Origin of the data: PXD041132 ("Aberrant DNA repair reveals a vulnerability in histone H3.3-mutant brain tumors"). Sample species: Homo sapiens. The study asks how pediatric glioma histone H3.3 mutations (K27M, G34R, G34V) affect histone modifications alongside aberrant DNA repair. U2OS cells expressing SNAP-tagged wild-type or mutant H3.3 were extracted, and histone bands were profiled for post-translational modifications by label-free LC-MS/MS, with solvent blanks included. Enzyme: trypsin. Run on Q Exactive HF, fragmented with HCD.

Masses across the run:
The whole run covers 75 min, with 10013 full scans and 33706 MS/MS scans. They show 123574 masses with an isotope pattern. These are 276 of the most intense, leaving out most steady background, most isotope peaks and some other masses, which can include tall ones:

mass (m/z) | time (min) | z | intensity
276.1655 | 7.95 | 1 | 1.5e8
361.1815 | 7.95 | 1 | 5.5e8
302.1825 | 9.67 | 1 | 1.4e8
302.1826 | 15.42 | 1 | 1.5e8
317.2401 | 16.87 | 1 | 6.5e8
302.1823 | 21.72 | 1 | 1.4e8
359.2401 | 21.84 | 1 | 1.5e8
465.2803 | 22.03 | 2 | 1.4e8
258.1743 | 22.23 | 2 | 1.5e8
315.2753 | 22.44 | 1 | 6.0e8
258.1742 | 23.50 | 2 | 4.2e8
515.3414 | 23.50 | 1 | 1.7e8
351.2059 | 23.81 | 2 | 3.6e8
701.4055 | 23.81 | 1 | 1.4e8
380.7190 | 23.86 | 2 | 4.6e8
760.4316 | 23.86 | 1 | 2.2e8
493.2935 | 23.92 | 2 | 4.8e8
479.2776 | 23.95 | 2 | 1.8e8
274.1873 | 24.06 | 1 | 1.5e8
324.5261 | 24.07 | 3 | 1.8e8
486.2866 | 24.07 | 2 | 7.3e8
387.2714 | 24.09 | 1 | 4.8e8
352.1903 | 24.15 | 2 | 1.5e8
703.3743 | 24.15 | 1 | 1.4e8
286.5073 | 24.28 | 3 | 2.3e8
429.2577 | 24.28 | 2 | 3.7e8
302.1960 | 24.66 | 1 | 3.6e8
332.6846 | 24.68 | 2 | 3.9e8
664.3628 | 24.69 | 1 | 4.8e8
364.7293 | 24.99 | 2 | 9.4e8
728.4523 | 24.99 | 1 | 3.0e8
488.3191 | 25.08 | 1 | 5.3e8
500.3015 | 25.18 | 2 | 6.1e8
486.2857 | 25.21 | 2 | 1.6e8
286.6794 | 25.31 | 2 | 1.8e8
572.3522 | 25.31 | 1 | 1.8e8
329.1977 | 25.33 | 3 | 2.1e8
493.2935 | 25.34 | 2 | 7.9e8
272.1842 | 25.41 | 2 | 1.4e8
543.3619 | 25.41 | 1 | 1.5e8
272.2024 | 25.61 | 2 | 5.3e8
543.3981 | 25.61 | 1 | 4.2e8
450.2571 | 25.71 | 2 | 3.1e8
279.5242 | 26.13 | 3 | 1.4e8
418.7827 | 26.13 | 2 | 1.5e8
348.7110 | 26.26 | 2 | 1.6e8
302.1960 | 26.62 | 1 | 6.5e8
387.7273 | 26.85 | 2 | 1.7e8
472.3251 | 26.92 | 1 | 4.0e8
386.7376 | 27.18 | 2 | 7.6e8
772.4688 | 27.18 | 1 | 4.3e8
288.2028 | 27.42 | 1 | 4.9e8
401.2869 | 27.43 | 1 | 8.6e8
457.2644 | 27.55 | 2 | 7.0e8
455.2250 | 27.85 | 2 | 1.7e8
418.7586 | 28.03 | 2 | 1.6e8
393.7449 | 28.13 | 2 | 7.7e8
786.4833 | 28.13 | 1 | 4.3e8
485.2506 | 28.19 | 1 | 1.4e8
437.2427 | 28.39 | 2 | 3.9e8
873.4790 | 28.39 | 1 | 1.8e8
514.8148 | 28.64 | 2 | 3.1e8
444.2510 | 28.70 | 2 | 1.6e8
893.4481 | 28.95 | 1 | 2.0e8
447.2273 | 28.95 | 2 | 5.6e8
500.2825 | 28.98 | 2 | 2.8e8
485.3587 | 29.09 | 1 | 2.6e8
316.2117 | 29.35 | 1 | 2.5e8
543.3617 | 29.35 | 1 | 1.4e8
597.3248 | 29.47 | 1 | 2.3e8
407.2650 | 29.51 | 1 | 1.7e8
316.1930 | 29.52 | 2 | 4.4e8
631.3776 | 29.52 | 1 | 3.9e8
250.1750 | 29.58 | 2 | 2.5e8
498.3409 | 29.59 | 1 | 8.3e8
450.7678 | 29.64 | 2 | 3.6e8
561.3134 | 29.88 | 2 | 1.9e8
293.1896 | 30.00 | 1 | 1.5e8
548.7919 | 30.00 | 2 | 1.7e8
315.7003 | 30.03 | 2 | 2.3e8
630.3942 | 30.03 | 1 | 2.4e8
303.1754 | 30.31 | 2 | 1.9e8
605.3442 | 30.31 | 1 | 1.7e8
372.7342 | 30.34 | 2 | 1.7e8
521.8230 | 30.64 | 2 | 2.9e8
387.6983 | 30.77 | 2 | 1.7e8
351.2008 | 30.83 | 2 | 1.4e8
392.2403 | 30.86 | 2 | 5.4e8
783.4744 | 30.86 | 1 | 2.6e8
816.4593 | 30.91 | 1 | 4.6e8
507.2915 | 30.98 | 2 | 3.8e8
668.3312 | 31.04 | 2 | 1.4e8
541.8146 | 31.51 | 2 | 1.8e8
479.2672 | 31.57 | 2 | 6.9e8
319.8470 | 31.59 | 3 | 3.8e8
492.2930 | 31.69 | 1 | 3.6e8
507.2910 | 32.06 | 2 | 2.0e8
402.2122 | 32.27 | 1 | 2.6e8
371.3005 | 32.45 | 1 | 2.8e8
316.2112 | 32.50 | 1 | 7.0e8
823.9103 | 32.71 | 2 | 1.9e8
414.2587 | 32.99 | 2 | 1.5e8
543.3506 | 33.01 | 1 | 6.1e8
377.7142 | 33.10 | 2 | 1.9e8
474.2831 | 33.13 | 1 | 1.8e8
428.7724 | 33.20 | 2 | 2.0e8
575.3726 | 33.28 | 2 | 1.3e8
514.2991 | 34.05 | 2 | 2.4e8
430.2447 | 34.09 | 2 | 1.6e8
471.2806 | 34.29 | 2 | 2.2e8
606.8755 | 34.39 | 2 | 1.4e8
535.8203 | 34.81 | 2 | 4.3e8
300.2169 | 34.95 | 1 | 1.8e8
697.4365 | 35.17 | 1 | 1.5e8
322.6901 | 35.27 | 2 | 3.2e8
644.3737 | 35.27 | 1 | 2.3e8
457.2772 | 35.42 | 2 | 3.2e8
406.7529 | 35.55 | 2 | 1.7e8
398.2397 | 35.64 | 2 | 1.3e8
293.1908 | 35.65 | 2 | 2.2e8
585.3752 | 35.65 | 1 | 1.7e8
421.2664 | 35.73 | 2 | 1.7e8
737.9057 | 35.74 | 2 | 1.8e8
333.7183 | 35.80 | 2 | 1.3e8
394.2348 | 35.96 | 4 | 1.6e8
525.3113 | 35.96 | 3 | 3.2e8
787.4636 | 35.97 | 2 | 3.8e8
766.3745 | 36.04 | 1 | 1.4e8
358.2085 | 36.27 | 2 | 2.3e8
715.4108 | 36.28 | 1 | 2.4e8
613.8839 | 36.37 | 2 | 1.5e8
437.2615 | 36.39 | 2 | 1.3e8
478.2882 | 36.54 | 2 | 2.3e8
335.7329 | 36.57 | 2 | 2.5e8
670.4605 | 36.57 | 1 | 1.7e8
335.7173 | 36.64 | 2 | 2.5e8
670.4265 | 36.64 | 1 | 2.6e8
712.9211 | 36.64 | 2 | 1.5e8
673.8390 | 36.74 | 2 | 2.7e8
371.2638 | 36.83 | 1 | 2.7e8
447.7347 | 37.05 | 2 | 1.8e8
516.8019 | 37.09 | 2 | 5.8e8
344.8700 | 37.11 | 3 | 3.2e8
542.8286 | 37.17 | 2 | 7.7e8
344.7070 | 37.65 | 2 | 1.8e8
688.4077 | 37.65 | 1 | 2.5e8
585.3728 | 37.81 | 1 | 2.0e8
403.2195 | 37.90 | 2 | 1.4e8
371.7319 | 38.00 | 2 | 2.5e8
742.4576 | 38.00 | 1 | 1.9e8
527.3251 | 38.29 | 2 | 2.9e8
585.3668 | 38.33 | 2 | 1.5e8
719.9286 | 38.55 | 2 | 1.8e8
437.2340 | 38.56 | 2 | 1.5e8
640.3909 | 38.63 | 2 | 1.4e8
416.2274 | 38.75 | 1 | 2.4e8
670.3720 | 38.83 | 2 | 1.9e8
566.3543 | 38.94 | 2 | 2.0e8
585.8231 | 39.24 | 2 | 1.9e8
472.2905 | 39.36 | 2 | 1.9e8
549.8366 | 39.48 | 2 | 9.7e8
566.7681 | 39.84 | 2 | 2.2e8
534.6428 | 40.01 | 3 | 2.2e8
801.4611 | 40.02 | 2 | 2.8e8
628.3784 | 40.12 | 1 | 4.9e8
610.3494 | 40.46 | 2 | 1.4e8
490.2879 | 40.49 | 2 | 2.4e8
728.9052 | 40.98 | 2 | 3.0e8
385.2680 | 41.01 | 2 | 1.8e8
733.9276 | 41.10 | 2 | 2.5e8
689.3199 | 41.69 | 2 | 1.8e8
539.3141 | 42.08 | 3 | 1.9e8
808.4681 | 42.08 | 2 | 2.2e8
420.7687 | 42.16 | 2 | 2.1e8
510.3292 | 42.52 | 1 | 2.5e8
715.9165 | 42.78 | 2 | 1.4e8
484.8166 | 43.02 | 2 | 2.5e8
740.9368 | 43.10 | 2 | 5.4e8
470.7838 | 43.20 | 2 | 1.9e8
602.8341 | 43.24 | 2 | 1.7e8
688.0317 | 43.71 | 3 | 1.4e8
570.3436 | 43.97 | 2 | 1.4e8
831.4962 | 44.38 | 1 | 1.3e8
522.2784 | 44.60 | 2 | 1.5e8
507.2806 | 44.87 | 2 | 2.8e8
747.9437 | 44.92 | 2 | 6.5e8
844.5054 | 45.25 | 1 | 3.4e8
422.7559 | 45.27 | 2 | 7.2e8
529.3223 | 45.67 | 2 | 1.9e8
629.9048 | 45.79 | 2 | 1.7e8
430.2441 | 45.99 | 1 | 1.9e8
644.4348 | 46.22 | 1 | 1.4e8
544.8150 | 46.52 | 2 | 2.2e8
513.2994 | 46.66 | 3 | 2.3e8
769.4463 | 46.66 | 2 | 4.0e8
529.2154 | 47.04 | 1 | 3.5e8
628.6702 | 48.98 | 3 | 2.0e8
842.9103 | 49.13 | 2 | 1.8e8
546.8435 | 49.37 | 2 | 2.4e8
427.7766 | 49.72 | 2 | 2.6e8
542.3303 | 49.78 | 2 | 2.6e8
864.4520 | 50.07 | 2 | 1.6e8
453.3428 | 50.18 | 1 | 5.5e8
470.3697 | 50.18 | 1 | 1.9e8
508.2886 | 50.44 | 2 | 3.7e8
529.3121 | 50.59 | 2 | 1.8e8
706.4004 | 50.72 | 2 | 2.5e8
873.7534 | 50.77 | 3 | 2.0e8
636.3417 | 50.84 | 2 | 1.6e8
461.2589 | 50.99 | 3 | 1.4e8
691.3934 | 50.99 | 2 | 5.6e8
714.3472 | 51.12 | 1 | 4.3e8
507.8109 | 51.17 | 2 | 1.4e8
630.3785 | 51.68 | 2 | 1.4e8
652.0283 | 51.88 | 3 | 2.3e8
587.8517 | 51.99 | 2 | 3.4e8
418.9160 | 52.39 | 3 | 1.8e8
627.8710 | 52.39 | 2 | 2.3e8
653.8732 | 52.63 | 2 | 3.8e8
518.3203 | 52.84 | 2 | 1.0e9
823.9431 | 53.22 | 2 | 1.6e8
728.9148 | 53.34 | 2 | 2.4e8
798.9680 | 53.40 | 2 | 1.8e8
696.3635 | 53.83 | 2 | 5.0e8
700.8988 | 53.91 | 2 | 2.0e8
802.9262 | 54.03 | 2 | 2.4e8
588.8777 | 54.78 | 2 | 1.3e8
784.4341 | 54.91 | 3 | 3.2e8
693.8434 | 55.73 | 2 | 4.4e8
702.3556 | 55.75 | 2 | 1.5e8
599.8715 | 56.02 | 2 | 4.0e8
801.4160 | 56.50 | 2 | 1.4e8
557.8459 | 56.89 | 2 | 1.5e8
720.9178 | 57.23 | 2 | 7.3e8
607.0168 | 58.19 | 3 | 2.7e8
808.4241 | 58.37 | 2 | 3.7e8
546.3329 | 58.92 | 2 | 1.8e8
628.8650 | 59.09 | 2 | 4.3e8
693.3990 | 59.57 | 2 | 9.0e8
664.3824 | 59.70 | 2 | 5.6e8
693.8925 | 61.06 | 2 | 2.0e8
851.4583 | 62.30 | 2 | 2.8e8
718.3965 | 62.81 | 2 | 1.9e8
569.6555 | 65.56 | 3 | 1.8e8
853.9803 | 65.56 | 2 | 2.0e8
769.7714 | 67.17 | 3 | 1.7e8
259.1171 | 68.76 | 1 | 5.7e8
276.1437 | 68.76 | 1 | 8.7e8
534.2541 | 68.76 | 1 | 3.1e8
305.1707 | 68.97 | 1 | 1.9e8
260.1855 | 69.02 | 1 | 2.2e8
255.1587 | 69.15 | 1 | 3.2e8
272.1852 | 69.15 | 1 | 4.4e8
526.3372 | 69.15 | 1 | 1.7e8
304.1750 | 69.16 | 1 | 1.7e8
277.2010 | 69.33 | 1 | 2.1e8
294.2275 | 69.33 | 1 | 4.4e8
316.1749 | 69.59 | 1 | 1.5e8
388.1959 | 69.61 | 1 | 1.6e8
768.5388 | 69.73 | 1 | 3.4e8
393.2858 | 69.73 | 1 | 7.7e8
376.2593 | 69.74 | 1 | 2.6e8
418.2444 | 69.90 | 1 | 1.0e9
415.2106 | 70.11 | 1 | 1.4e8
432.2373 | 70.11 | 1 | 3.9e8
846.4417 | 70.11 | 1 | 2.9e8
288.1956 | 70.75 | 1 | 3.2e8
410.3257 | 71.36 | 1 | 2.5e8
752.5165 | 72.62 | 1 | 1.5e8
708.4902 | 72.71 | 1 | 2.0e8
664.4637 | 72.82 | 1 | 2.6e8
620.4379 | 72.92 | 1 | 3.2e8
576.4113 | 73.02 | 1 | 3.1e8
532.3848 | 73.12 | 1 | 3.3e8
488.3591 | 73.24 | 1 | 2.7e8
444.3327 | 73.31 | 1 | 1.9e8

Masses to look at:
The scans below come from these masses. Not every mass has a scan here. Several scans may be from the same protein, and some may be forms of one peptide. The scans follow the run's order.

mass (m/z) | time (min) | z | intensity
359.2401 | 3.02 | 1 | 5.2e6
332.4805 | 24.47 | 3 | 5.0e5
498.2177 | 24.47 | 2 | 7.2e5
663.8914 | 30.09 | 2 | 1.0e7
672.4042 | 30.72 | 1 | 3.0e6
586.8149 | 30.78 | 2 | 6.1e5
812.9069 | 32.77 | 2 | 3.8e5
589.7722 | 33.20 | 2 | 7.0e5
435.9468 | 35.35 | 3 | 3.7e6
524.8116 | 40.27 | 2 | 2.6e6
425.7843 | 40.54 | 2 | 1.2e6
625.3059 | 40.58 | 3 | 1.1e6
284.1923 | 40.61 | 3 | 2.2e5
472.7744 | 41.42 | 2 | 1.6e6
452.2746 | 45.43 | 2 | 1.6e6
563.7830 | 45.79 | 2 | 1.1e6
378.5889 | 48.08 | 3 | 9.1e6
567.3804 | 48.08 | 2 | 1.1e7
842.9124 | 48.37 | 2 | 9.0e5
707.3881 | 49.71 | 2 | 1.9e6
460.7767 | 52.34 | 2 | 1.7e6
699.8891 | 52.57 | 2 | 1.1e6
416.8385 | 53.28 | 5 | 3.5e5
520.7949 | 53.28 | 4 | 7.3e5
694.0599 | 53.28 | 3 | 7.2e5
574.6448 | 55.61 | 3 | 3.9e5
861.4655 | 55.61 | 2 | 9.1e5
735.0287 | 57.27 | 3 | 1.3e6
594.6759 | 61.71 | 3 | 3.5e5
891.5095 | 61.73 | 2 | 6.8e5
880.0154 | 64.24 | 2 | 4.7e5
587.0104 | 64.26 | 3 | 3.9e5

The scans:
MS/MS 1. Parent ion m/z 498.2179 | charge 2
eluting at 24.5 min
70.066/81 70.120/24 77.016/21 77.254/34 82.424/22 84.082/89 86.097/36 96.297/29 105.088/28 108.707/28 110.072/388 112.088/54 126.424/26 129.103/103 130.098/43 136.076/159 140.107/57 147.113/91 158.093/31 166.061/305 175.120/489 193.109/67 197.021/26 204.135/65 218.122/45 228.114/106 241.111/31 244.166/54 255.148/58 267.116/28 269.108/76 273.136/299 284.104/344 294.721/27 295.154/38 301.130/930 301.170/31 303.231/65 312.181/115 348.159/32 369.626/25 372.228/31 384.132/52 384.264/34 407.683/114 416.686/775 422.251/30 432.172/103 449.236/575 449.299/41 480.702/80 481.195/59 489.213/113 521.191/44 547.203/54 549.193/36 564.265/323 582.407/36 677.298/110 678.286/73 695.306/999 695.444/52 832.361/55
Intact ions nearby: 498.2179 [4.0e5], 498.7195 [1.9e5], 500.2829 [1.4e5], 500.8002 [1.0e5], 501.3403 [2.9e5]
Annotation: 175.12 y1; 312.18 y2; 449.24 y3; 564.27 y4; 695.31 y5; 348.16 y5^2; 832.36 y6; 416.69 y6^2; 301.13 b2; 432.17 b3; 547.20 b4; 158.09 y1-17; 295.15 y2-17; 677.30 y5-18; 678.29 y5-17; 407.68 y6-18^2; 273.14 a2; 489.21 precursor-18^2; 241.11 int(HM-28); 269.11 int(HM); 384.13 int(HMD); 521.19 int(HMDH); 110.07 immonium H; 112.09 immonium R-17; 136.08 immonium Y
Candidate sequences:
#1 YHMDHHR | firm, 99%

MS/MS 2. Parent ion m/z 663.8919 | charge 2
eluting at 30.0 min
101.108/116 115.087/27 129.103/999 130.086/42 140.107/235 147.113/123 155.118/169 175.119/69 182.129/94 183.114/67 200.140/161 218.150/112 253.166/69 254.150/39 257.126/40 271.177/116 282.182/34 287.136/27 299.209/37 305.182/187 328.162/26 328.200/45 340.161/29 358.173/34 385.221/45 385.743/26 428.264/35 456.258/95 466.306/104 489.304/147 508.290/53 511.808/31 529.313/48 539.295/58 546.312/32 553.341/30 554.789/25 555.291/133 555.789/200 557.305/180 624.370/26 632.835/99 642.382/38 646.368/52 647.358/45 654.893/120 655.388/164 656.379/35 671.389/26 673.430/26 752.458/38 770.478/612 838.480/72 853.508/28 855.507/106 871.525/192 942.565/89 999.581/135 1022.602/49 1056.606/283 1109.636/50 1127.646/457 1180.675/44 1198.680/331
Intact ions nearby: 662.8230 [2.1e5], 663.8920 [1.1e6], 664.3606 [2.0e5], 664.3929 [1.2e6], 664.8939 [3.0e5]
Annotation: -
Candidate sequences: unidentified

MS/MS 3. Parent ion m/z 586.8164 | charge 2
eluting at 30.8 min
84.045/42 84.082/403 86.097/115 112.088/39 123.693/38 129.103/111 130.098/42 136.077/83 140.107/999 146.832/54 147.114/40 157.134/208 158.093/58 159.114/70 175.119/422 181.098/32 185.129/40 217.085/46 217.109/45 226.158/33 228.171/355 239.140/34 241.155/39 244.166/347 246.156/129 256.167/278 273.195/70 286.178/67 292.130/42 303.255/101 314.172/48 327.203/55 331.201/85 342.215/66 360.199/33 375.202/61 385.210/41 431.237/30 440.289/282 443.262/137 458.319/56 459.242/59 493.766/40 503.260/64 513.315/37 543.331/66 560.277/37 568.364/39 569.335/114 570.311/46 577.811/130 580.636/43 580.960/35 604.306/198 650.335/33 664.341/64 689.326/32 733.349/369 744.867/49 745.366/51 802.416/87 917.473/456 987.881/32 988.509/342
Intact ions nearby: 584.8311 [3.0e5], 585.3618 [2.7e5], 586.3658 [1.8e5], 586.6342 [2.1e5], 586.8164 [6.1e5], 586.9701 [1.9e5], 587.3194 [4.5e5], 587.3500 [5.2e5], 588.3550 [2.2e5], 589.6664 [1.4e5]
Annotation: 175.12 y1; 246.16 y2; 375.20 y3; 503.26 y4; 604.31 y5; 733.35 y6; 917.47 y7; 459.24 y7^2; 988.51 y8; 256.17 b2; 440.29 b3; 569.34 b4; 158.09 y1-17; 239.14 b2-17; 157.13 a1; 228.17 a2; 577.81 precursor-18^2; 286.18 int(K(+56.03)E-28); 314.17 int(K(+56.03)E); 385.21 int(AK(+56.03)E); 84.05 immonium E-18; 112.09 immonium R-17
Candidate sequences:
#1 K(+56.03)AK(+56.03)ETQEAR | tentative, 60%
#2 (+56.03)-KAK(+56.03)ETQEAR | speculative, 30%
Positional isomers that this scan does not fully resolve.

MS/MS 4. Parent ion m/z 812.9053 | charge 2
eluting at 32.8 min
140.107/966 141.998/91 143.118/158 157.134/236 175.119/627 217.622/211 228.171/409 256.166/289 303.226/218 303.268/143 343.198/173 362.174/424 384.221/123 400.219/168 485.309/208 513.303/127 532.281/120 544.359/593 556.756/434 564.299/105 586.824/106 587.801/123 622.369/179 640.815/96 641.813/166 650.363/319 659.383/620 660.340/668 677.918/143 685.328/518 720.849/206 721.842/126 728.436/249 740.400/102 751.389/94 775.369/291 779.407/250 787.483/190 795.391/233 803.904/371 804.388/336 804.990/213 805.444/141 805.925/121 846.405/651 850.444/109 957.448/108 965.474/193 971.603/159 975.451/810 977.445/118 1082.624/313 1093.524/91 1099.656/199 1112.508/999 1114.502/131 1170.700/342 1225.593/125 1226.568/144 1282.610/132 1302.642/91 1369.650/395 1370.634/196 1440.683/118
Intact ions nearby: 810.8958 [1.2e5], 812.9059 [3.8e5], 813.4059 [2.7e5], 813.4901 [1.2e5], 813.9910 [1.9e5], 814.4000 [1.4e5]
Annotation: 175.12 y1; 532.28 y5; 660.34 y6; 775.37 y7; 846.41 y8; 975.45 y9; 1112.51 y10; 556.76 y10^2; 1225.59 y11; 1282.61 y12; 641.81 y12^2; 1369.65 y13; 685.33 y13^2; 1440.68 y14; 720.85 y14^2; 256.17 b2; 343.20 b3; 400.22 b4; 513.30 b5; 650.36 b6; 779.41 b7; 850.44 b8; 965.47 b9; 1093.52 b10; 957.45 y9-18; 157.13 a1; 228.17 a2; 485.31 a5; 622.37 a6; 803.90 precursor-18^2; 804.39 precursor-17^2
Candidate sequences:
#1 K(+56.03)ASGLHEADQNAATR | fair, 75%
#2 (+56.03)-KASGLHEADQNAATR | speculative, 10%
Positional isomers that this scan does not fully resolve.

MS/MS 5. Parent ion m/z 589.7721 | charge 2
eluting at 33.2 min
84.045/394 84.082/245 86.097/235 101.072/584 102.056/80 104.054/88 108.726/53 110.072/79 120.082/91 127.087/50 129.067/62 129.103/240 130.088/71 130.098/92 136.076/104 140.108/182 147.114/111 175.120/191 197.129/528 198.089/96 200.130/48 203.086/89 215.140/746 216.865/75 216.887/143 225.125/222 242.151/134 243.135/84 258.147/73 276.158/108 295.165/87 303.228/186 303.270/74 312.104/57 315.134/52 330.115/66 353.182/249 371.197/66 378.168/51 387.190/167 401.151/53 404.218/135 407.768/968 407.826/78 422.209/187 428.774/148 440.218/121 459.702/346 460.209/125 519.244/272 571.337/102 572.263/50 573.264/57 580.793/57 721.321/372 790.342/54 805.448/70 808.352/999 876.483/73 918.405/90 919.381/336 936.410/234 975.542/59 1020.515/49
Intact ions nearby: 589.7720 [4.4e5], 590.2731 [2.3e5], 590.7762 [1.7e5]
Annotation: 147.11 y1; 276.16 y2; 404.22 y3; 519.24 y4; 721.32 y6; 808.35 y7; 936.41 y8; 243.14 b2; 371.20 b3; 129.10 y1-18; 130.09 y1-17; 258.15 y2-18; 387.19 y3-17; 572.26 y5-18; 573.26 y5-17; 790.34 y7-18; 918.41 y8-18; 919.38 y8-17; 459.70 y8-18^2; 225.13 b2-18; 353.18 b3-18; 440.22 b4-18; 102.06 a1; 215.14 a2; 203.09 int(MA); 242.15 int(LQ); 315.13 int(ADQ); 84.05 immonium E-18; 84.08 immonium K-17; 86.10 immonium L/I; 101.07 immonium Q; 104.05 immonium M
Candidate sequences:
#1 ELQSMADQEK | firm, 99%

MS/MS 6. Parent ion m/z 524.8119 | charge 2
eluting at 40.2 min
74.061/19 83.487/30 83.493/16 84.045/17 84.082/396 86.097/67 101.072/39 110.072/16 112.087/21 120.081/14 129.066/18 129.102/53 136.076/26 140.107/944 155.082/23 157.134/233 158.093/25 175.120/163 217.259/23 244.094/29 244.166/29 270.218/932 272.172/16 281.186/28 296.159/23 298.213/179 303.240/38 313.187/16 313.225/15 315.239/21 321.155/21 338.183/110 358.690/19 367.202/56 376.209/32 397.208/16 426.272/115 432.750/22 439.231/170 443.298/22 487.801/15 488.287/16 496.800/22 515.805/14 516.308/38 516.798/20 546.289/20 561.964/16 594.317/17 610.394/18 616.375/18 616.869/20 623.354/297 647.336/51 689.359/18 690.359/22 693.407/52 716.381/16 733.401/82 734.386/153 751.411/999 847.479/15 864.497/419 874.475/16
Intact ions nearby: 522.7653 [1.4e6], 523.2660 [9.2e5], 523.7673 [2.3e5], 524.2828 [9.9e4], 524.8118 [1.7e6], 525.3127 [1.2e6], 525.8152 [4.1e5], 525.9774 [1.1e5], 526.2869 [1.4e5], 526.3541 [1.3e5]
Annotation: 175.12 y1; 338.18 y2; 439.23 y3; 623.35 y4; 751.41 y5; 376.21 y5^2; 864.50 y6; 432.75 y6^2; 298.21 b2; 426.27 b3; 610.39 b4; 158.09 y1-17; 321.16 y2-17; 733.40 y5-18; 734.39 y5-17; 367.20 y5-18^2; 281.19 b2-17; 157.13 a1; 270.22 a2; 515.81 precursor-18^2; 313.19 int(QK(+56.03)); 74.06 immonium T; 84.05 immonium Q-17; 86.10 immonium L/I; 101.07 immonium Q; 112.09 immonium R-17; 136.08 immonium Y
Candidate sequences:
#1 K(+56.03)LQK(+56.03)TYR | good, 90%

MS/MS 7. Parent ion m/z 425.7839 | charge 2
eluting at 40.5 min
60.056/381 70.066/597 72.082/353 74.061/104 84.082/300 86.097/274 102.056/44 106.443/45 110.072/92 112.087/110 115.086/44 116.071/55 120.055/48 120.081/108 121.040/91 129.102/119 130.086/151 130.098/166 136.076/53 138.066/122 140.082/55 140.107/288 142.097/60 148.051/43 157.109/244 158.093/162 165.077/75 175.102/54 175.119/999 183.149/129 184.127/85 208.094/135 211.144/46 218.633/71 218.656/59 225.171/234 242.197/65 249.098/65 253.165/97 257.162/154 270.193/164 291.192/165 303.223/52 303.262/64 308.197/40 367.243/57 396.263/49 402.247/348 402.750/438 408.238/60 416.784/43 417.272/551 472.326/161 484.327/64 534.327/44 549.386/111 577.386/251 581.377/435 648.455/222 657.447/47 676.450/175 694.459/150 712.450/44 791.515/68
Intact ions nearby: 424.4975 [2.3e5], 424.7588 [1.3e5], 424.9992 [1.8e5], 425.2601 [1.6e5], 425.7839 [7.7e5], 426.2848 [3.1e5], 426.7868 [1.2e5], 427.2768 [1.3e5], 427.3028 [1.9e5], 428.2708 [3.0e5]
Annotation: 175.12 y1; 484.33 y4; 581.38 y5; 291.19 y5^2; 694.46 y6; 270.19 b2; 367.24 b3; 577.39 b5; 676.45 b6; 157.11 y1-18; 158.09 y1-17; 257.16 y2-17; 253.17 b2-17; 242.20 a2; 549.39 a5; 648.46 a6; 416.78 precursor-18^2; 417.27 precursor-17^2; 183.15 int(LP-28); 211.14 int(LP); 308.20 int(LPP); 70.07 immonium P; 72.08 immonium V; 86.10 immonium L/I; 112.09 immonium R-17
Candidate sequences:
#1 RLPPIVR | good, 95%

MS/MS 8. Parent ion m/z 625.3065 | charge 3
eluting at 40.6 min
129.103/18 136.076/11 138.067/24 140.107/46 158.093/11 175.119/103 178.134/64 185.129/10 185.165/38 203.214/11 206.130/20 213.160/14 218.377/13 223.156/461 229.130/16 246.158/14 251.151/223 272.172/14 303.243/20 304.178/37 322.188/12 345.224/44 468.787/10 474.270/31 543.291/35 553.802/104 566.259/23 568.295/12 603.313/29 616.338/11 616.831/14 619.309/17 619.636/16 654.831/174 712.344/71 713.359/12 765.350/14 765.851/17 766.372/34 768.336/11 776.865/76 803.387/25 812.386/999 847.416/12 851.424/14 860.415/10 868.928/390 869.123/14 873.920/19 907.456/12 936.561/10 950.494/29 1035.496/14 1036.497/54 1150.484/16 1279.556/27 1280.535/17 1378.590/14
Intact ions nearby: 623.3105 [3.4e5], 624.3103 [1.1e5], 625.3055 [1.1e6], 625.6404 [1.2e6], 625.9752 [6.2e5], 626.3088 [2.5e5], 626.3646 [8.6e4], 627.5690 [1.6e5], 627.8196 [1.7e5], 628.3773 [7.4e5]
Annotation: 175.12 y1; 246.16 y2; 345.22 y3; 474.27 y4; 603.31 y5; 766.37 y6; 950.49 y7; 553.80 y8^2; 654.83 y10^2; 712.34 y11^2; 776.87 y12^2; 812.39 y13^2; 868.93 y14^2; 251.15 b2; 322.19 b3; 566.26 b5; 765.35 b12^2; 158.09 y1-17; 229.13 y2-17; 803.39 y13-18^2; 860.42 y14-17^2; 304.18 b3-18; 223.16 a2; 619.31 precursor-18^3; 619.64 precursor-17^3; 185.13 int(IA); 543.29 int(SDRK(+56.03)); 136.08 immonium Y; 765.85 b12^2 13C
Candidate sequences:
#1 HIAEDSDRK(+56.03)YEEVAR | good, 90%

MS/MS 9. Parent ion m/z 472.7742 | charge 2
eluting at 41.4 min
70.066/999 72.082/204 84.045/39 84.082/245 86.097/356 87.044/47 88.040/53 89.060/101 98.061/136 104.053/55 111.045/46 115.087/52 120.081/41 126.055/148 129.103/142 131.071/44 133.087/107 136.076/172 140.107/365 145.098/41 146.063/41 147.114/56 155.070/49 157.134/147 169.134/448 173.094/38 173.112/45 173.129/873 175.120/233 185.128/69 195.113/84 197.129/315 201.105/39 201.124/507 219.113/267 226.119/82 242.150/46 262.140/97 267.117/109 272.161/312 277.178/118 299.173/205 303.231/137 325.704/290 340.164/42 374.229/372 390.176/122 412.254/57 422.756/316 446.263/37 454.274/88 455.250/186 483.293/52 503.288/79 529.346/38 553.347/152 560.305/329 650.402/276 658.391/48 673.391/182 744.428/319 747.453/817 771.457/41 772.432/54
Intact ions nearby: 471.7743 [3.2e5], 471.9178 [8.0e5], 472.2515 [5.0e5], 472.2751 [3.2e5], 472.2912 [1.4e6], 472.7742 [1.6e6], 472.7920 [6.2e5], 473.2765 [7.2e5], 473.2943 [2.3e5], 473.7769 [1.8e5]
Annotation: 262.14 y2; 446.26 y3; 503.29 y4; 560.31 y5; 673.39 y6; 744.43 y7; 201.12 b2; 272.16 b3; 173.13 a2; 242.15 int(ALG); 299.17 int(GGK(+56.03)); 412.25 int(LGGK(+56.03)); 84.08 immonium K-17; 86.10 immonium L/I; 88.04 immonium D
Candidate sequences:
#1 SLALGGK(+56.03)KD | good, 85%
#2 something else | speculative, 15%

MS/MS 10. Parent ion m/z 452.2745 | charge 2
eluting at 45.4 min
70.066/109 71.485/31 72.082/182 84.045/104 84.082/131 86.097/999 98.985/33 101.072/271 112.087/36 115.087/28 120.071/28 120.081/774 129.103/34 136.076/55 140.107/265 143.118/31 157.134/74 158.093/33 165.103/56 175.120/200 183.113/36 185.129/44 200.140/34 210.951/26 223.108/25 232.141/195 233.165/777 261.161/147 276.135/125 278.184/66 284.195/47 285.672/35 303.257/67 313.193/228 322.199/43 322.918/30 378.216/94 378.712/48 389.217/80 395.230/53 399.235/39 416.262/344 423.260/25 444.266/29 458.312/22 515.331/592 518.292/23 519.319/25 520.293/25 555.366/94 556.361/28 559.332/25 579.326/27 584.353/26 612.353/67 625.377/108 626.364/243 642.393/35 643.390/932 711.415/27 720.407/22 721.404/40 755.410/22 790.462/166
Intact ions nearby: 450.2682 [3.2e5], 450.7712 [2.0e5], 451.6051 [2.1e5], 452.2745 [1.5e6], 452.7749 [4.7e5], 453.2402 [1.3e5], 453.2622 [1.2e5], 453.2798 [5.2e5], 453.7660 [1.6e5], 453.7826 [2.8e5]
Annotation: 175.12 y1; 232.14 y2; 416.26 y3; 515.33 y4; 643.39 y5; 322.20 y5^2; 790.46 y6; 261.16 b2; 389.22 b3; 158.09 y1-17; 399.24 y3-17; 626.36 y5-17; 711.42 b6-18; 233.17 a2; 276.14 int(FQ); 72.08 immonium V; 84.05 immonium Q-17; 86.10 immonium L/I; 101.07 immonium Q; 112.09 immonium R-17; 120.08 immonium F
Candidate sequences:
#1 LFQVK(+56.03)GR | good, 90%

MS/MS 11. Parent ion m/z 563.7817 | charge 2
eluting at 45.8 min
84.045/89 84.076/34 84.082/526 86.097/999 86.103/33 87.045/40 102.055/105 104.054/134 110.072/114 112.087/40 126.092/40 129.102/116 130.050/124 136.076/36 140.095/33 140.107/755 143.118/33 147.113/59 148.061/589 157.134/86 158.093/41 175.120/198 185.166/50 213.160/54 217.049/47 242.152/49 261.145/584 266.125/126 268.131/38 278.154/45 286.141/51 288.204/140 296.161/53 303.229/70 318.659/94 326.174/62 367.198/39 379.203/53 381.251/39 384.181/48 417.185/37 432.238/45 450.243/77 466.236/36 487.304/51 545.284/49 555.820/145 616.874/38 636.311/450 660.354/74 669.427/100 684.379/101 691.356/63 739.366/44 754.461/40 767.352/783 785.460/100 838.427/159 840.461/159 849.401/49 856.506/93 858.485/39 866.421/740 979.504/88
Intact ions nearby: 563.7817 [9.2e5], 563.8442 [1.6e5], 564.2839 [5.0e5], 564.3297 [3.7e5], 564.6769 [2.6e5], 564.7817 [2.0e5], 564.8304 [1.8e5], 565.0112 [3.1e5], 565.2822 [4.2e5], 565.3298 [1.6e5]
Annotation: 148.06 y1; 261.15 y2; 266.13 b2; 450.24 b3; 636.31 b5; 318.66 b5^2; 767.35 b6; 384.18 b6^2; 866.42 b7; 979.50 b8; 130.05 y1-18; 432.24 b3-18; 849.40 b7-17; 838.43 a7; 185.17 int(VL-28); 213.16 int(VL); 242.15 int(K(+56.03)G); 84.05 immonium E-18; 86.10 immonium L/I; 102.06 immonium E; 104.05 immonium M; 110.07 immonium H
Candidate sequences:
#1 HQK(+56.03)GEMVLE | good, 90%

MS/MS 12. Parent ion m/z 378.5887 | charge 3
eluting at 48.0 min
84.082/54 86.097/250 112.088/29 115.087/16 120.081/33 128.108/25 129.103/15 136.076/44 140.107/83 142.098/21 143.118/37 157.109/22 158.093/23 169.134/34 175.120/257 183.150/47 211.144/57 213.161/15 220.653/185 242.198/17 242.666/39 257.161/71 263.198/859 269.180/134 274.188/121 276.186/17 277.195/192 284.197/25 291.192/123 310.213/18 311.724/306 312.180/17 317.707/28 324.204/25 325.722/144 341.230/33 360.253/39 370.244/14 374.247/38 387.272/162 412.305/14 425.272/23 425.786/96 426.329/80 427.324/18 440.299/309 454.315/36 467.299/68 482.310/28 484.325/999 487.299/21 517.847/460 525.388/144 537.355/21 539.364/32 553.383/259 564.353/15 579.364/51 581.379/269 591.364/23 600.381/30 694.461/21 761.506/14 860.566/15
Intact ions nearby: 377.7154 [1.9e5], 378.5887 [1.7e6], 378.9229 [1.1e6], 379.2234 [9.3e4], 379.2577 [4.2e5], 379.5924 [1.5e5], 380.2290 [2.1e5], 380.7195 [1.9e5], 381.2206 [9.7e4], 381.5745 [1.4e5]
Compared with scan 7, this peptide measures about 283.19 Da heavier. The peaks in common include that scan's y1, y4, y5, y5^2 and y6. Shifted by that mass: that scan's b2 to 553.38 (b4 here), b5 to 860.57 (b7 here).
Annotation: 175.12 y1; 274.19 y2; 387.27 y3; 484.33 y4; 242.67 y4^2; 581.38 y5; 291.19 y5^2; 694.46 y6; 425.79 y7^2; 517.85 y8^2; 284.20 b2; 440.30 b3; 220.65 b3^2; 553.38 b4; 277.20 b4^2; 325.72 b5^2; 374.25 b6^2; 860.57 b7; 157.11 y1-18; 158.09 y1-17; 257.16 y2-17; 370.24 y3-17; 467.30 y4-17; 564.35 y5-17; 412.31 a3; 525.39 a4; 183.15 int(LP-28); 211.14 int(LP); 213.16 int(IV); 310.21 int(PIV); 341.23 int(K(+56.03)R); 454.32 int(K(+56.03)RL); 86.10 immonium L/I; 112.09 immonium R-17
Candidate sequences:
#1 VK(+56.03)RLPPIVR | good, 90%

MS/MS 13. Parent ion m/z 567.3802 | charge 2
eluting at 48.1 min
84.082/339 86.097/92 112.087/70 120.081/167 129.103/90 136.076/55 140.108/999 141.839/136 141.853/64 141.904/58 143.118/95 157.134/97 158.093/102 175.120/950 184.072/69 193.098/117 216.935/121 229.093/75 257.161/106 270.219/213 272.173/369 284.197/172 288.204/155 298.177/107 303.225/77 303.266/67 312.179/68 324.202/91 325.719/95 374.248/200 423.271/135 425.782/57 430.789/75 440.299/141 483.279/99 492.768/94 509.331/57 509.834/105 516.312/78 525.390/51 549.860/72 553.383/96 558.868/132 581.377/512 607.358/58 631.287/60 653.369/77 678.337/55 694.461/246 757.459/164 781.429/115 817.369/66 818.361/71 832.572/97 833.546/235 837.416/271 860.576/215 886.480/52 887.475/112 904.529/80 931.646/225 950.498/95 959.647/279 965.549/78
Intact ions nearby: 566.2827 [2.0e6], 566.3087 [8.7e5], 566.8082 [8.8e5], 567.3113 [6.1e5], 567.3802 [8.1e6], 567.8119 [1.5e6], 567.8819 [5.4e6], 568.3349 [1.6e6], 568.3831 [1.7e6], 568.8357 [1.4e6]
Same neutral mass as scan 12, at another charge and at about the same time. Shared peaks include that scan's b4, b5^2, b6^2, b7, y1, y5, y6 and y7^2.
Annotation: 175.12 y1; 581.38 y5; 694.46 y6; 425.78 y7^2; 284.20 b2; 440.30 b3; 553.38 b4; 325.72 b5^2; 374.25 b6^2; 860.58 b7; 430.79 b7^2; 959.65 b8; 158.09 y1-17; 257.16 y2-17; 833.55 y7-17; 509.33 y8-17^2; 423.27 b3-17; 525.39 a4; 832.57 a7; 931.65 a8; 558.87 precursor-17^2; 86.10 immonium L/I; 112.09 immonium R-17
Candidate sequences:
#1 VK(+56.03)RLPPIVR | good, 90%

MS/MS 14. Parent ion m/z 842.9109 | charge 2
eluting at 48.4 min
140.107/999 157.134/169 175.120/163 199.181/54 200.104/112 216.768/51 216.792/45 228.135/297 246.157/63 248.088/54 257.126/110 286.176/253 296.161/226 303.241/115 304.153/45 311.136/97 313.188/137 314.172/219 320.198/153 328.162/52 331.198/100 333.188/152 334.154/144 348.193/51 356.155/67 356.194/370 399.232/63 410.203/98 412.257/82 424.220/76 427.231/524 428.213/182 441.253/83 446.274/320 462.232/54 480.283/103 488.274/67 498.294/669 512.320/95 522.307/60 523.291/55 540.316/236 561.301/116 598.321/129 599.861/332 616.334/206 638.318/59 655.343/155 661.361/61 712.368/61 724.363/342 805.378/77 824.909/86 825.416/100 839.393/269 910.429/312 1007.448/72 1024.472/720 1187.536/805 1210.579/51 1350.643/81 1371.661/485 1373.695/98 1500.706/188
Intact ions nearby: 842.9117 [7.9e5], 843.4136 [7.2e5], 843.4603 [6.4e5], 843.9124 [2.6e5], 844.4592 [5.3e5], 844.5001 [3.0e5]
Annotation: 175.12 y1; 246.16 y2; 333.19 y3; 446.27 y4; 561.30 y5; 724.36 y6; 839.39 y7; 910.43 y8; 1024.47 y9; 1187.54 y10; 1371.66 y11; 1500.71 y12; 314.17 b2; 498.29 b3; 661.36 b4; 1007.45 y9-17; 296.16 b2-18; 480.28 b3-18; 157.13 a1; 286.18 a2; 320.20 int(K(+56.03)Y-28); 348.19 int(K(+56.03)Y)
Candidate sequences:
#1 K(+56.03)EK(+56.03)YNADYDLSAR | tentative, 60%
#2 (+56.03)-KEK(+56.03)YNADYDLSAR | speculative, 30%
Positional isomers that this scan does not fully resolve.

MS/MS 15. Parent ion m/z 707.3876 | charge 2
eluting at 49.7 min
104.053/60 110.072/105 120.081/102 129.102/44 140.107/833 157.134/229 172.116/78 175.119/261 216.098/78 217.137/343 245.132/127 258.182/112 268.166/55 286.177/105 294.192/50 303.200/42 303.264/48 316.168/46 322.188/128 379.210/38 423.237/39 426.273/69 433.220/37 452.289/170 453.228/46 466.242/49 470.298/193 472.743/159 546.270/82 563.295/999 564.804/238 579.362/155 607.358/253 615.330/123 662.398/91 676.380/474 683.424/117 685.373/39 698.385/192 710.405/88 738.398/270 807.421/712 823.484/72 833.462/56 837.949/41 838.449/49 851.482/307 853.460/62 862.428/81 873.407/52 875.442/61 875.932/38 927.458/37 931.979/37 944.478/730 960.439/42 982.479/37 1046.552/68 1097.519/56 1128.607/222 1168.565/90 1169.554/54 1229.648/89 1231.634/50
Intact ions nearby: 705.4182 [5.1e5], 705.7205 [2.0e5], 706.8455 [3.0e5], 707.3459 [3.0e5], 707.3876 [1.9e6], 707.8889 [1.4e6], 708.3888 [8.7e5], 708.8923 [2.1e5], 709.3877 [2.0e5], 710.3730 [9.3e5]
Annotation: 175.12 y1; 322.19 y2; 379.21 y3; 466.24 y4; 563.30 y5; 676.38 y6; 807.42 y7; 944.48 y8; 472.74 y8^2; 1128.61 y9; 564.80 y9^2; 1229.65 y10; 615.33 y10^2; 286.18 b2; 470.30 b3; 607.36 b4; 738.40 b5; 851.48 b6; 546.27 y5-17; 927.46 y8-17; 268.17 b2-18; 452.29 b3-18; 157.13 a1; 258.18 a2; 579.36 a4; 710.41 a5; 823.48 a6; 698.39 precursor-18^2; 217.14 int(ML-28); 245.13 int(ML); 423.24 int(TK(+56.03)H); 453.23 int(K(+56.03)HM); 104.05 immonium M; 110.07 immonium H; 120.08 immonium F
Candidate sequences:
#1 K(+56.03)TK(+56.03)HMLPSGFR | tentative, 50%
#2 (+56.03)-KTK(+56.03)HMLPSGFR | tentative, 40%
Positional isomers that this scan does not fully resolve.

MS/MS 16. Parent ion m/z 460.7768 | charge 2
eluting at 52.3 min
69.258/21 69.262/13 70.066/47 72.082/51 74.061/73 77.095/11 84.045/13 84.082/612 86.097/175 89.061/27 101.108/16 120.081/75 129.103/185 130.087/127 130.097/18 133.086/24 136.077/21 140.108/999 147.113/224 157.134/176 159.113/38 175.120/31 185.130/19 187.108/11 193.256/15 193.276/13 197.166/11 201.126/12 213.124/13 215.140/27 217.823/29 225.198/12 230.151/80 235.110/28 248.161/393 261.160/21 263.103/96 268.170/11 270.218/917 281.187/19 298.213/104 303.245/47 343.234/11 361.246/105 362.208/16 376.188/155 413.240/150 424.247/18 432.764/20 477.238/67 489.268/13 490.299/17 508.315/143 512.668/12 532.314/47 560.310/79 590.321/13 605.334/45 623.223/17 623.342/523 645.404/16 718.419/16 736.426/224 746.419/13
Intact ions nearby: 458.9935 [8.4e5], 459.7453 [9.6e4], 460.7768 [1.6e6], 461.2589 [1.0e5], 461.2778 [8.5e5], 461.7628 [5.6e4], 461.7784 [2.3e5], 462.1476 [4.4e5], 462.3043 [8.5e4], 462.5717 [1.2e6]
Annotation: 147.11 y1; 248.16 y2; 361.25 y3; 508.32 y4; 623.34 y5; 736.43 y6; 298.21 b2; 413.24 b3; 560.31 b4; 129.10 y1-18; 130.09 y1-17; 230.15 y2-18; 343.23 y3-18; 490.30 y4-18; 605.33 y5-18; 718.42 y6-18; 281.19 b2-17; 157.13 a1; 270.22 a2; 532.31 a4; 215.14 int(LT); 235.11 int(DF-28); 261.16 int(FL); 263.10 int(DF); 362.21 int(FLT); 376.19 int(IDF); 477.24 int(DFLT); 74.06 immonium T; 84.08 immonium K-17; 86.10 immonium L/I; 101.11 immonium K; 120.08 immonium F
Candidate sequences:
#1 K(+56.03)IDFLTK | good, 85%
#2 (+56.03)-KIDFLTK | speculative, 5%
Positional isomers that this scan does not fully resolve.

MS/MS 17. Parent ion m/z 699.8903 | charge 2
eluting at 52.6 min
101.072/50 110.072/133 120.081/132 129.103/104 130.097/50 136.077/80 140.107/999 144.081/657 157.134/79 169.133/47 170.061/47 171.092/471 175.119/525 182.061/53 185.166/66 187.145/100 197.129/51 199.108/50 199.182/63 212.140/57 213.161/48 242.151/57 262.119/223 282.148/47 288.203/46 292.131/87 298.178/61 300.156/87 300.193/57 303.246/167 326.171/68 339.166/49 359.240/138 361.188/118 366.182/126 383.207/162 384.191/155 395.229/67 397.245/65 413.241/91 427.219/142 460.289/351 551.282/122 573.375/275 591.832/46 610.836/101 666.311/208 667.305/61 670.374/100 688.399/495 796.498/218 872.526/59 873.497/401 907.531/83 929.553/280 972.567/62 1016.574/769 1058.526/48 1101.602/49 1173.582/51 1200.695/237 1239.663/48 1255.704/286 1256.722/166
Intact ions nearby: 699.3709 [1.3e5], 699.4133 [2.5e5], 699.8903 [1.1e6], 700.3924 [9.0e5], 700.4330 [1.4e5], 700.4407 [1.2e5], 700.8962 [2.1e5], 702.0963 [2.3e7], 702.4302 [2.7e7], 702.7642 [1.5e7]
Annotation: 175.12 y1; 873.50 y8; 972.57 y9; 1101.60 y10; 199.11 b2; 298.18 b3; 427.22 b4; 591.83 y11-18^2; 120.08 immonium F
Candidate sequences:
#1 TPVEVPVGGFK(+56.03)GR | tentative, 40%
#2 something else | tentative, 60%

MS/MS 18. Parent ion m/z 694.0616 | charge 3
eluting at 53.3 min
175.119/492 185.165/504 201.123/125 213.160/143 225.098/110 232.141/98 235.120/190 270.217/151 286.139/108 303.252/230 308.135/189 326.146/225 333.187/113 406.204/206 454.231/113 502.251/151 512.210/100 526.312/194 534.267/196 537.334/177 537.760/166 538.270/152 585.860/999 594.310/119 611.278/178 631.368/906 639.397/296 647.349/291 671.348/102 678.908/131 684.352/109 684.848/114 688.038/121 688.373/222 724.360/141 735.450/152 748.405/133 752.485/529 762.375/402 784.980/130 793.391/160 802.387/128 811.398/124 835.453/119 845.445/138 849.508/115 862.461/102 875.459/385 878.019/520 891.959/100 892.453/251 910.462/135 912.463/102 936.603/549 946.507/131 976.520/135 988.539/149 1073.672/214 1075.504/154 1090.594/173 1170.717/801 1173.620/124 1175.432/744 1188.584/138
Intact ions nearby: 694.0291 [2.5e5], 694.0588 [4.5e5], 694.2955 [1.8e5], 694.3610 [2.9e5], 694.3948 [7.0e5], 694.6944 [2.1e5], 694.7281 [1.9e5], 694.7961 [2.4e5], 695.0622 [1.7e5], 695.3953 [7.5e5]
Annotation: 175.12 y1; 526.31 y4; 639.40 y5; 752.49 y6; 936.60 y7; 1073.67 y8; 537.33 y8^2; 1170.72 y9; 585.86 y9^2; 678.91 y11^2; 735.45 y12^2; 784.98 y13^2; 849.51 y14^2; 878.02 y15^2; 631.37 y16^3; 326.15 b3; 512.21 b5; 611.28 b6; 724.36 b7; 811.40 b8; 406.20 b8^2; 910.46 b9; 308.14 b3-18; 793.39 b8-18; 892.45 b9-18; 185.17 int(VI-28); 201.12 int(IS); 213.16 int(VI); 225.10 int(SH); 235.12 int(PH); 286.14 int(GEV)
Candidate sequences:
#1 TSHGEVISVPHK(+56.03)IITHLR | good, 90%

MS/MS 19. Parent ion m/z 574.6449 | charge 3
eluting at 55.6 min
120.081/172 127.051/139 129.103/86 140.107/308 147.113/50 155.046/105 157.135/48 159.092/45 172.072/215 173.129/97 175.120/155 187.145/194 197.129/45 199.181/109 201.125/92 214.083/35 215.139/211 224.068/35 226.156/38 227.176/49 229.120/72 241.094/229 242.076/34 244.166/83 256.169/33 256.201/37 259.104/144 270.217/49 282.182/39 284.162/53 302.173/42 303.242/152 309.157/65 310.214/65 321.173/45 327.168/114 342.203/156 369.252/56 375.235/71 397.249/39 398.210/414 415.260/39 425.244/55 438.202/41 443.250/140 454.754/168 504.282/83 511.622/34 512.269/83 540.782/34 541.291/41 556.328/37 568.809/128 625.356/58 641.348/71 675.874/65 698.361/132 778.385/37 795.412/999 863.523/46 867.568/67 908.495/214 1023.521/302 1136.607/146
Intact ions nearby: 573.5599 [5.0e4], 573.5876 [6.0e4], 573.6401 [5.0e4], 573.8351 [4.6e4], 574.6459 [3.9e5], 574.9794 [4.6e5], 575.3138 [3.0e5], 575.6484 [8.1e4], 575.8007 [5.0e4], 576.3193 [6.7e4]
Annotation: 175.12 y1; 375.24 y3; 504.28 y4; 321.17 y5^2; 698.36 y6; 795.41 y7; 398.21 y7^2; 908.50 y8; 454.75 y8^2; 1023.52 y9; 512.27 y9^2; 1136.61 y10; 568.81 y10^2; 625.36 y11^2; 675.87 y12^2; 172.07 b2; 259.10 b3; 778.39 y7-17; 155.05 b2-17; 241.09 b3-18; 242.08 b3-17; 173.13 int(SL-28); 187.15 int(LT-28); 197.13 int(LT-18); 199.18 int(LI-28); 201.13 int(SL); 215.14 int(LT); 227.18 int(LI); 229.12 int(ID); 284.16 int(SLT-18); 302.17 int(SLT); 342.20 int(LID); 443.25 int(TLID)
Candidate sequences:
#1 GNSLTLIDLPGHESLR | firm, 99%

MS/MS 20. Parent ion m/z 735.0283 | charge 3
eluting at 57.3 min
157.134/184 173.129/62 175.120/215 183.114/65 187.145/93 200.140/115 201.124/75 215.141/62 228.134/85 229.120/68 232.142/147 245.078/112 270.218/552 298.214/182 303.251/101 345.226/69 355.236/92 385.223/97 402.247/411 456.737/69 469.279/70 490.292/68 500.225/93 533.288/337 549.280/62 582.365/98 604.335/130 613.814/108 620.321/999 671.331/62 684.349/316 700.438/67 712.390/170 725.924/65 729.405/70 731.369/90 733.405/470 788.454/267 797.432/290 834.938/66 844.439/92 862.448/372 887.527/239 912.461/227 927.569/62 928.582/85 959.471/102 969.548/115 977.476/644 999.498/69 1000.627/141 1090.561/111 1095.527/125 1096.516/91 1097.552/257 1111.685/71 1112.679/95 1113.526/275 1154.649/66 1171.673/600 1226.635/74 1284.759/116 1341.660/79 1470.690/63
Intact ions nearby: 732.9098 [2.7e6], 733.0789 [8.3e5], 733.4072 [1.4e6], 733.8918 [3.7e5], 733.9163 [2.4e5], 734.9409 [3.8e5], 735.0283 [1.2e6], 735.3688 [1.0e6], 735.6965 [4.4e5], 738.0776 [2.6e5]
Annotation: 175.12 y1; 232.14 y2; 345.23 y3; 402.25 y4; 533.29 y5; 620.32 y6; 733.41 y7; 862.45 y8; 977.48 y9; 1090.56 y10; 500.23 b4; 684.35 b5; 797.43 b6; 912.46 b7; 456.74 b7^2; 999.50 b8; 1113.53 b9; 613.81 b10^2; 1341.66 b11; 671.33 b11^2; 1470.69 b12; 385.22 y4-17; 844.44 y8-18; 959.47 y9-18; 1095.53 b9-18; 1096.52 b9-17; 173.13 int(LS-28); 183.11 int(LS-18); 200.14 int(NL-28); 201.12 int(LS); 228.13 int(NL); 229.12 int(ID); 245.08 int(DE); 270.22 int(K(+56.03)I-28); 298.21 int(K(+56.03)I)
Candidate sequences:
#1 AYHQK(+56.03)IDSNLDELSMGLGR | good, 90%

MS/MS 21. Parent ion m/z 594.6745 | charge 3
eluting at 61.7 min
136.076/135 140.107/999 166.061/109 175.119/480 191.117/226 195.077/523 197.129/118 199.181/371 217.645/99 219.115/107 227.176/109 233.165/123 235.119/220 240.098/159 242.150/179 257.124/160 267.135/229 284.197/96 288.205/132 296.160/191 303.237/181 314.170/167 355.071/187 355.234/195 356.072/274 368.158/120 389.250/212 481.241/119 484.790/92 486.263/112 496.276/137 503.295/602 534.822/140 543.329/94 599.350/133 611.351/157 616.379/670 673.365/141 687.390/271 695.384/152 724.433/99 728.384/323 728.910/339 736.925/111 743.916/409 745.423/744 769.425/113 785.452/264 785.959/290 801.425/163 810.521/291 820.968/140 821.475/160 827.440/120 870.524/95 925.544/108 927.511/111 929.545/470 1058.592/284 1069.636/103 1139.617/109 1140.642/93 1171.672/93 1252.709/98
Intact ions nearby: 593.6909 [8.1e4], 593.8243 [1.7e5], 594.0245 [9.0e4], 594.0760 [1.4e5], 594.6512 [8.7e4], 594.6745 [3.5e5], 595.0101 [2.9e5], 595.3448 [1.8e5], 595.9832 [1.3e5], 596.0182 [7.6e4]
Annotation: 175.12 y1; 288.21 y2; 389.25 y3; 503.30 y4; 616.38 y5; 745.42 y6; 929.55 y7; 1058.59 y8; 1171.67 y9; 227.18 b2; 355.23 b3; 611.35 b5; 724.43 b6; 486.26 y4-17; 599.35 y5-17; 769.43 y12-18^2; 199.18 a2
Candidate sequences:
#1 LIQQQLEK(+56.03)ELNTLR | good, 90%

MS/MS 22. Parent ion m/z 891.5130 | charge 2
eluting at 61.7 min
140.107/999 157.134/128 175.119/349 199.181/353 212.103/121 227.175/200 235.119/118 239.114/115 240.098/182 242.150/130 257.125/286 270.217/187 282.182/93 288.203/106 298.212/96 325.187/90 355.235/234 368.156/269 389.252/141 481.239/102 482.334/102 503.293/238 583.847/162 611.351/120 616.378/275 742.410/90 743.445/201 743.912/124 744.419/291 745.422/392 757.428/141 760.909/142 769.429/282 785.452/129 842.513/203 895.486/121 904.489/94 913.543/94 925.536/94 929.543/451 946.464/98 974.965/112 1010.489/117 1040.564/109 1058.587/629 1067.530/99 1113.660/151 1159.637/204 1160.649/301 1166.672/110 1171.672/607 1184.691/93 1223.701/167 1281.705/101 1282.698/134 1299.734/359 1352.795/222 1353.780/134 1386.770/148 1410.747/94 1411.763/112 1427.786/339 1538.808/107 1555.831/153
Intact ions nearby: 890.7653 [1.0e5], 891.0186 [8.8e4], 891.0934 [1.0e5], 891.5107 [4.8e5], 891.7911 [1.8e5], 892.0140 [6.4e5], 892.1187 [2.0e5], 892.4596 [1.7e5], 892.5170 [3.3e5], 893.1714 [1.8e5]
Same neutral mass as scan 21, in a different charge state and at about the same time. Shared peaks include that scan's y2, y3, y4, y5, y6, y7, y8 and y9.
Annotation: 175.12 y1; 288.20 y2; 389.25 y3; 503.29 y4; 616.38 y5; 745.42 y6; 929.54 y7; 1058.59 y8; 1171.67 y9; 1299.73 y10; 1427.79 y11; 1555.83 y12; 227.18 b2; 355.24 b3; 611.35 b5; 1040.56 y8-18; 1281.71 y10-18; 1282.70 y10-17; 1410.75 y11-17; 1538.81 y12-17; 769.43 y12-18^2; 199.18 a2; 242.15 int(IQ); 257.13 int(QQ)
Candidate sequences:
#1 LIQQQLEK(+56.03)ELNTLR | good, 90%

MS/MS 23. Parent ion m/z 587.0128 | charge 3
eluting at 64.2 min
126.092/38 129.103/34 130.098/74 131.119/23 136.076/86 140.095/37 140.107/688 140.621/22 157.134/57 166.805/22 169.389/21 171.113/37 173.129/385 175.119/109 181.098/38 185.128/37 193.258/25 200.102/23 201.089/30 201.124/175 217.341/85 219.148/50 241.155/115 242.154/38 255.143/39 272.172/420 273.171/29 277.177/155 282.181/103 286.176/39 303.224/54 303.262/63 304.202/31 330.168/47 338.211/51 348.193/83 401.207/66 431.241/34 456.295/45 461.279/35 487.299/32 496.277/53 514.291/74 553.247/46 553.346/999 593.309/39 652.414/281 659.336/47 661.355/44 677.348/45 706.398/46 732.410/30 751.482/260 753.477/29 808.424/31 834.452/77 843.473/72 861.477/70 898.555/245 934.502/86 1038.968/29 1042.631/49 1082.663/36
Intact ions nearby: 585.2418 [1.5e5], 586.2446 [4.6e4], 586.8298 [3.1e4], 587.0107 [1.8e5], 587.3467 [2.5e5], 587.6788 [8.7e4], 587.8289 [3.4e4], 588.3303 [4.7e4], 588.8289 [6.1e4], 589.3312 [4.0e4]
Annotation: 175.12 y1; 272.17 y2; 456.30 y3; 553.35 y4; 277.18 y4^2; 652.41 y5; 751.48 y6; 898.56 y7; 1082.66 y8; 201.12 b2; 330.17 b3; 401.21 b4; 514.29 b5; 677.35 b6; 861.48 b7; 431.24 b7^2; 255.14 y2-17; 496.28 b5-18; 659.34 b6-18; 843.47 b7-18; 173.13 a2; 157.13 int(AL-28); 185.13 int(AL); 201.09 int(EA); 282.18 int(PK(+56.03)); 348.19 int(YK(+56.03)); 461.28 int(LYK(+56.03)); 136.08 immonium Y
Candidate sequences:
#1 TVEALYK(+56.03)FVVPK(+56.03)PR | good, 90%

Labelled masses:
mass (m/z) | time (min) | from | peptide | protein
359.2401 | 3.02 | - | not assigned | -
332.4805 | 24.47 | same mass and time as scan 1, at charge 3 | YHMDHHR | DEGS1
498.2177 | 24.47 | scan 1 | YHMDHHR | DEGS1
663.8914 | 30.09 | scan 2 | not assigned | -
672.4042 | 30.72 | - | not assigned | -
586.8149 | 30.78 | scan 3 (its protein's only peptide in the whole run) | K(+56.03)AK(+56.03)ETQEAR (site uncertain) | GPALPP1 (rests on one peptide)
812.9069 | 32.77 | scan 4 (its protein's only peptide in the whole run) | K(+56.03)ASGLHEADQNAATR (site uncertain) | PDP2 (rests on one peptide)
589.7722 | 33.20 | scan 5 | ELQSMADQEK | PYCR2
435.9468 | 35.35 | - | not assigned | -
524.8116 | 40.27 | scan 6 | K(+56.03)LQK(+56.03)TYR | PTPA
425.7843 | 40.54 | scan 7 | RLPPIVR | SMS (or a close relative)
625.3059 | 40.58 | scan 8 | HIAEDSDRK(+56.03)YEEVAR | TPM2
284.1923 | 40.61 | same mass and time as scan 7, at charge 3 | RLPPIVR | SMS (or a close relative)
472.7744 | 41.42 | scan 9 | SLALGGK(+56.03)KD | PYCR2
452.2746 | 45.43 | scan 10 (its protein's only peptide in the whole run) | LFQVK(+56.03)GR | GSN (rests on one peptide)
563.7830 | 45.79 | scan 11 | HQK(+56.03)GEMVLE | DEGS1
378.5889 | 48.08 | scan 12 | VK(+56.03)RLPPIVR | SMS
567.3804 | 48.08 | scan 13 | VK(+56.03)RLPPIVR | SMS
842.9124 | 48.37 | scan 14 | K(+56.03)EK(+56.03)YNADYDLSAR (site uncertain) | MTX1
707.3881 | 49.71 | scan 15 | K(+56.03)TK(+56.03)HMLPSGFR (site uncertain) | RPL32
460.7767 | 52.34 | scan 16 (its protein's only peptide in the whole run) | K(+56.03)IDFLTK (site uncertain) | PFDN5 (rests on one peptide)
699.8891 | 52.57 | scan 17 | TPVEVPVGGFK(+56.03)GR (only a guess) | PLEC, if the peptide is right
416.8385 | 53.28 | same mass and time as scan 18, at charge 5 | TSHGEVISVPHK(+56.03)IITHLR | MTX1
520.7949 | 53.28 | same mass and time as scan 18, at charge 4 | TSHGEVISVPHK(+56.03)IITHLR | MTX1
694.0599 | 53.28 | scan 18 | TSHGEVISVPHK(+56.03)IITHLR | MTX1
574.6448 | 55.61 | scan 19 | GNSLTLIDLPGHESLR | SRPRB
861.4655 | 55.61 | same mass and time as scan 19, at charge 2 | GNSLTLIDLPGHESLR | SRPRB
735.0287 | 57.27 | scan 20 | AYHQK(+56.03)IDSNLDELSMGLGR | SNAP29
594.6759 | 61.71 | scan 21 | LIQQQLEK(+56.03)ELNTLR | SRPRB
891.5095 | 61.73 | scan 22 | LIQQQLEK(+56.03)ELNTLR | SRPRB
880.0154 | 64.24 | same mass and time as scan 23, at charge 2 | TVEALYK(+56.03)FVVPK(+56.03)PR | SLC25A3
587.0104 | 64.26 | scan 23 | TVEALYK(+56.03)FVVPK(+56.03)PR | SLC25A3

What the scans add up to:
- Scans 1 and 11: 2 peptides of Sphingolipid delta(4)-desaturase DES1 (DEGS1, O15121). These scans cover residues 127-133 and 315-323 of its 323 residues.
- Scans 5 and 9: 2 peptides of Pyrroline-5-carboxylate reductase 2 (PYCR2, Q96C36). These scans cover residues 267-276 and 312-320 of its 320 residues.
- Scans 7, 12 and 13: 2 peptides of Spermine synthase (SMS, P52788). These scans cover residues 108-116 of its 366 residues. 1 of the peptides could also come from a close relative.
- Scans 14 and 18: 2 peptides of Metaxin-1 (MTX1, Q13505). These scans cover residues 207-237 of its 466 residues.
- Scans 19, 21 and 22: 2 peptides of Signal recognition particle receptor subunit beta (SRPRB, Q9Y5M8). These scans cover residues 110-125 and 192-205 of its 271 residues.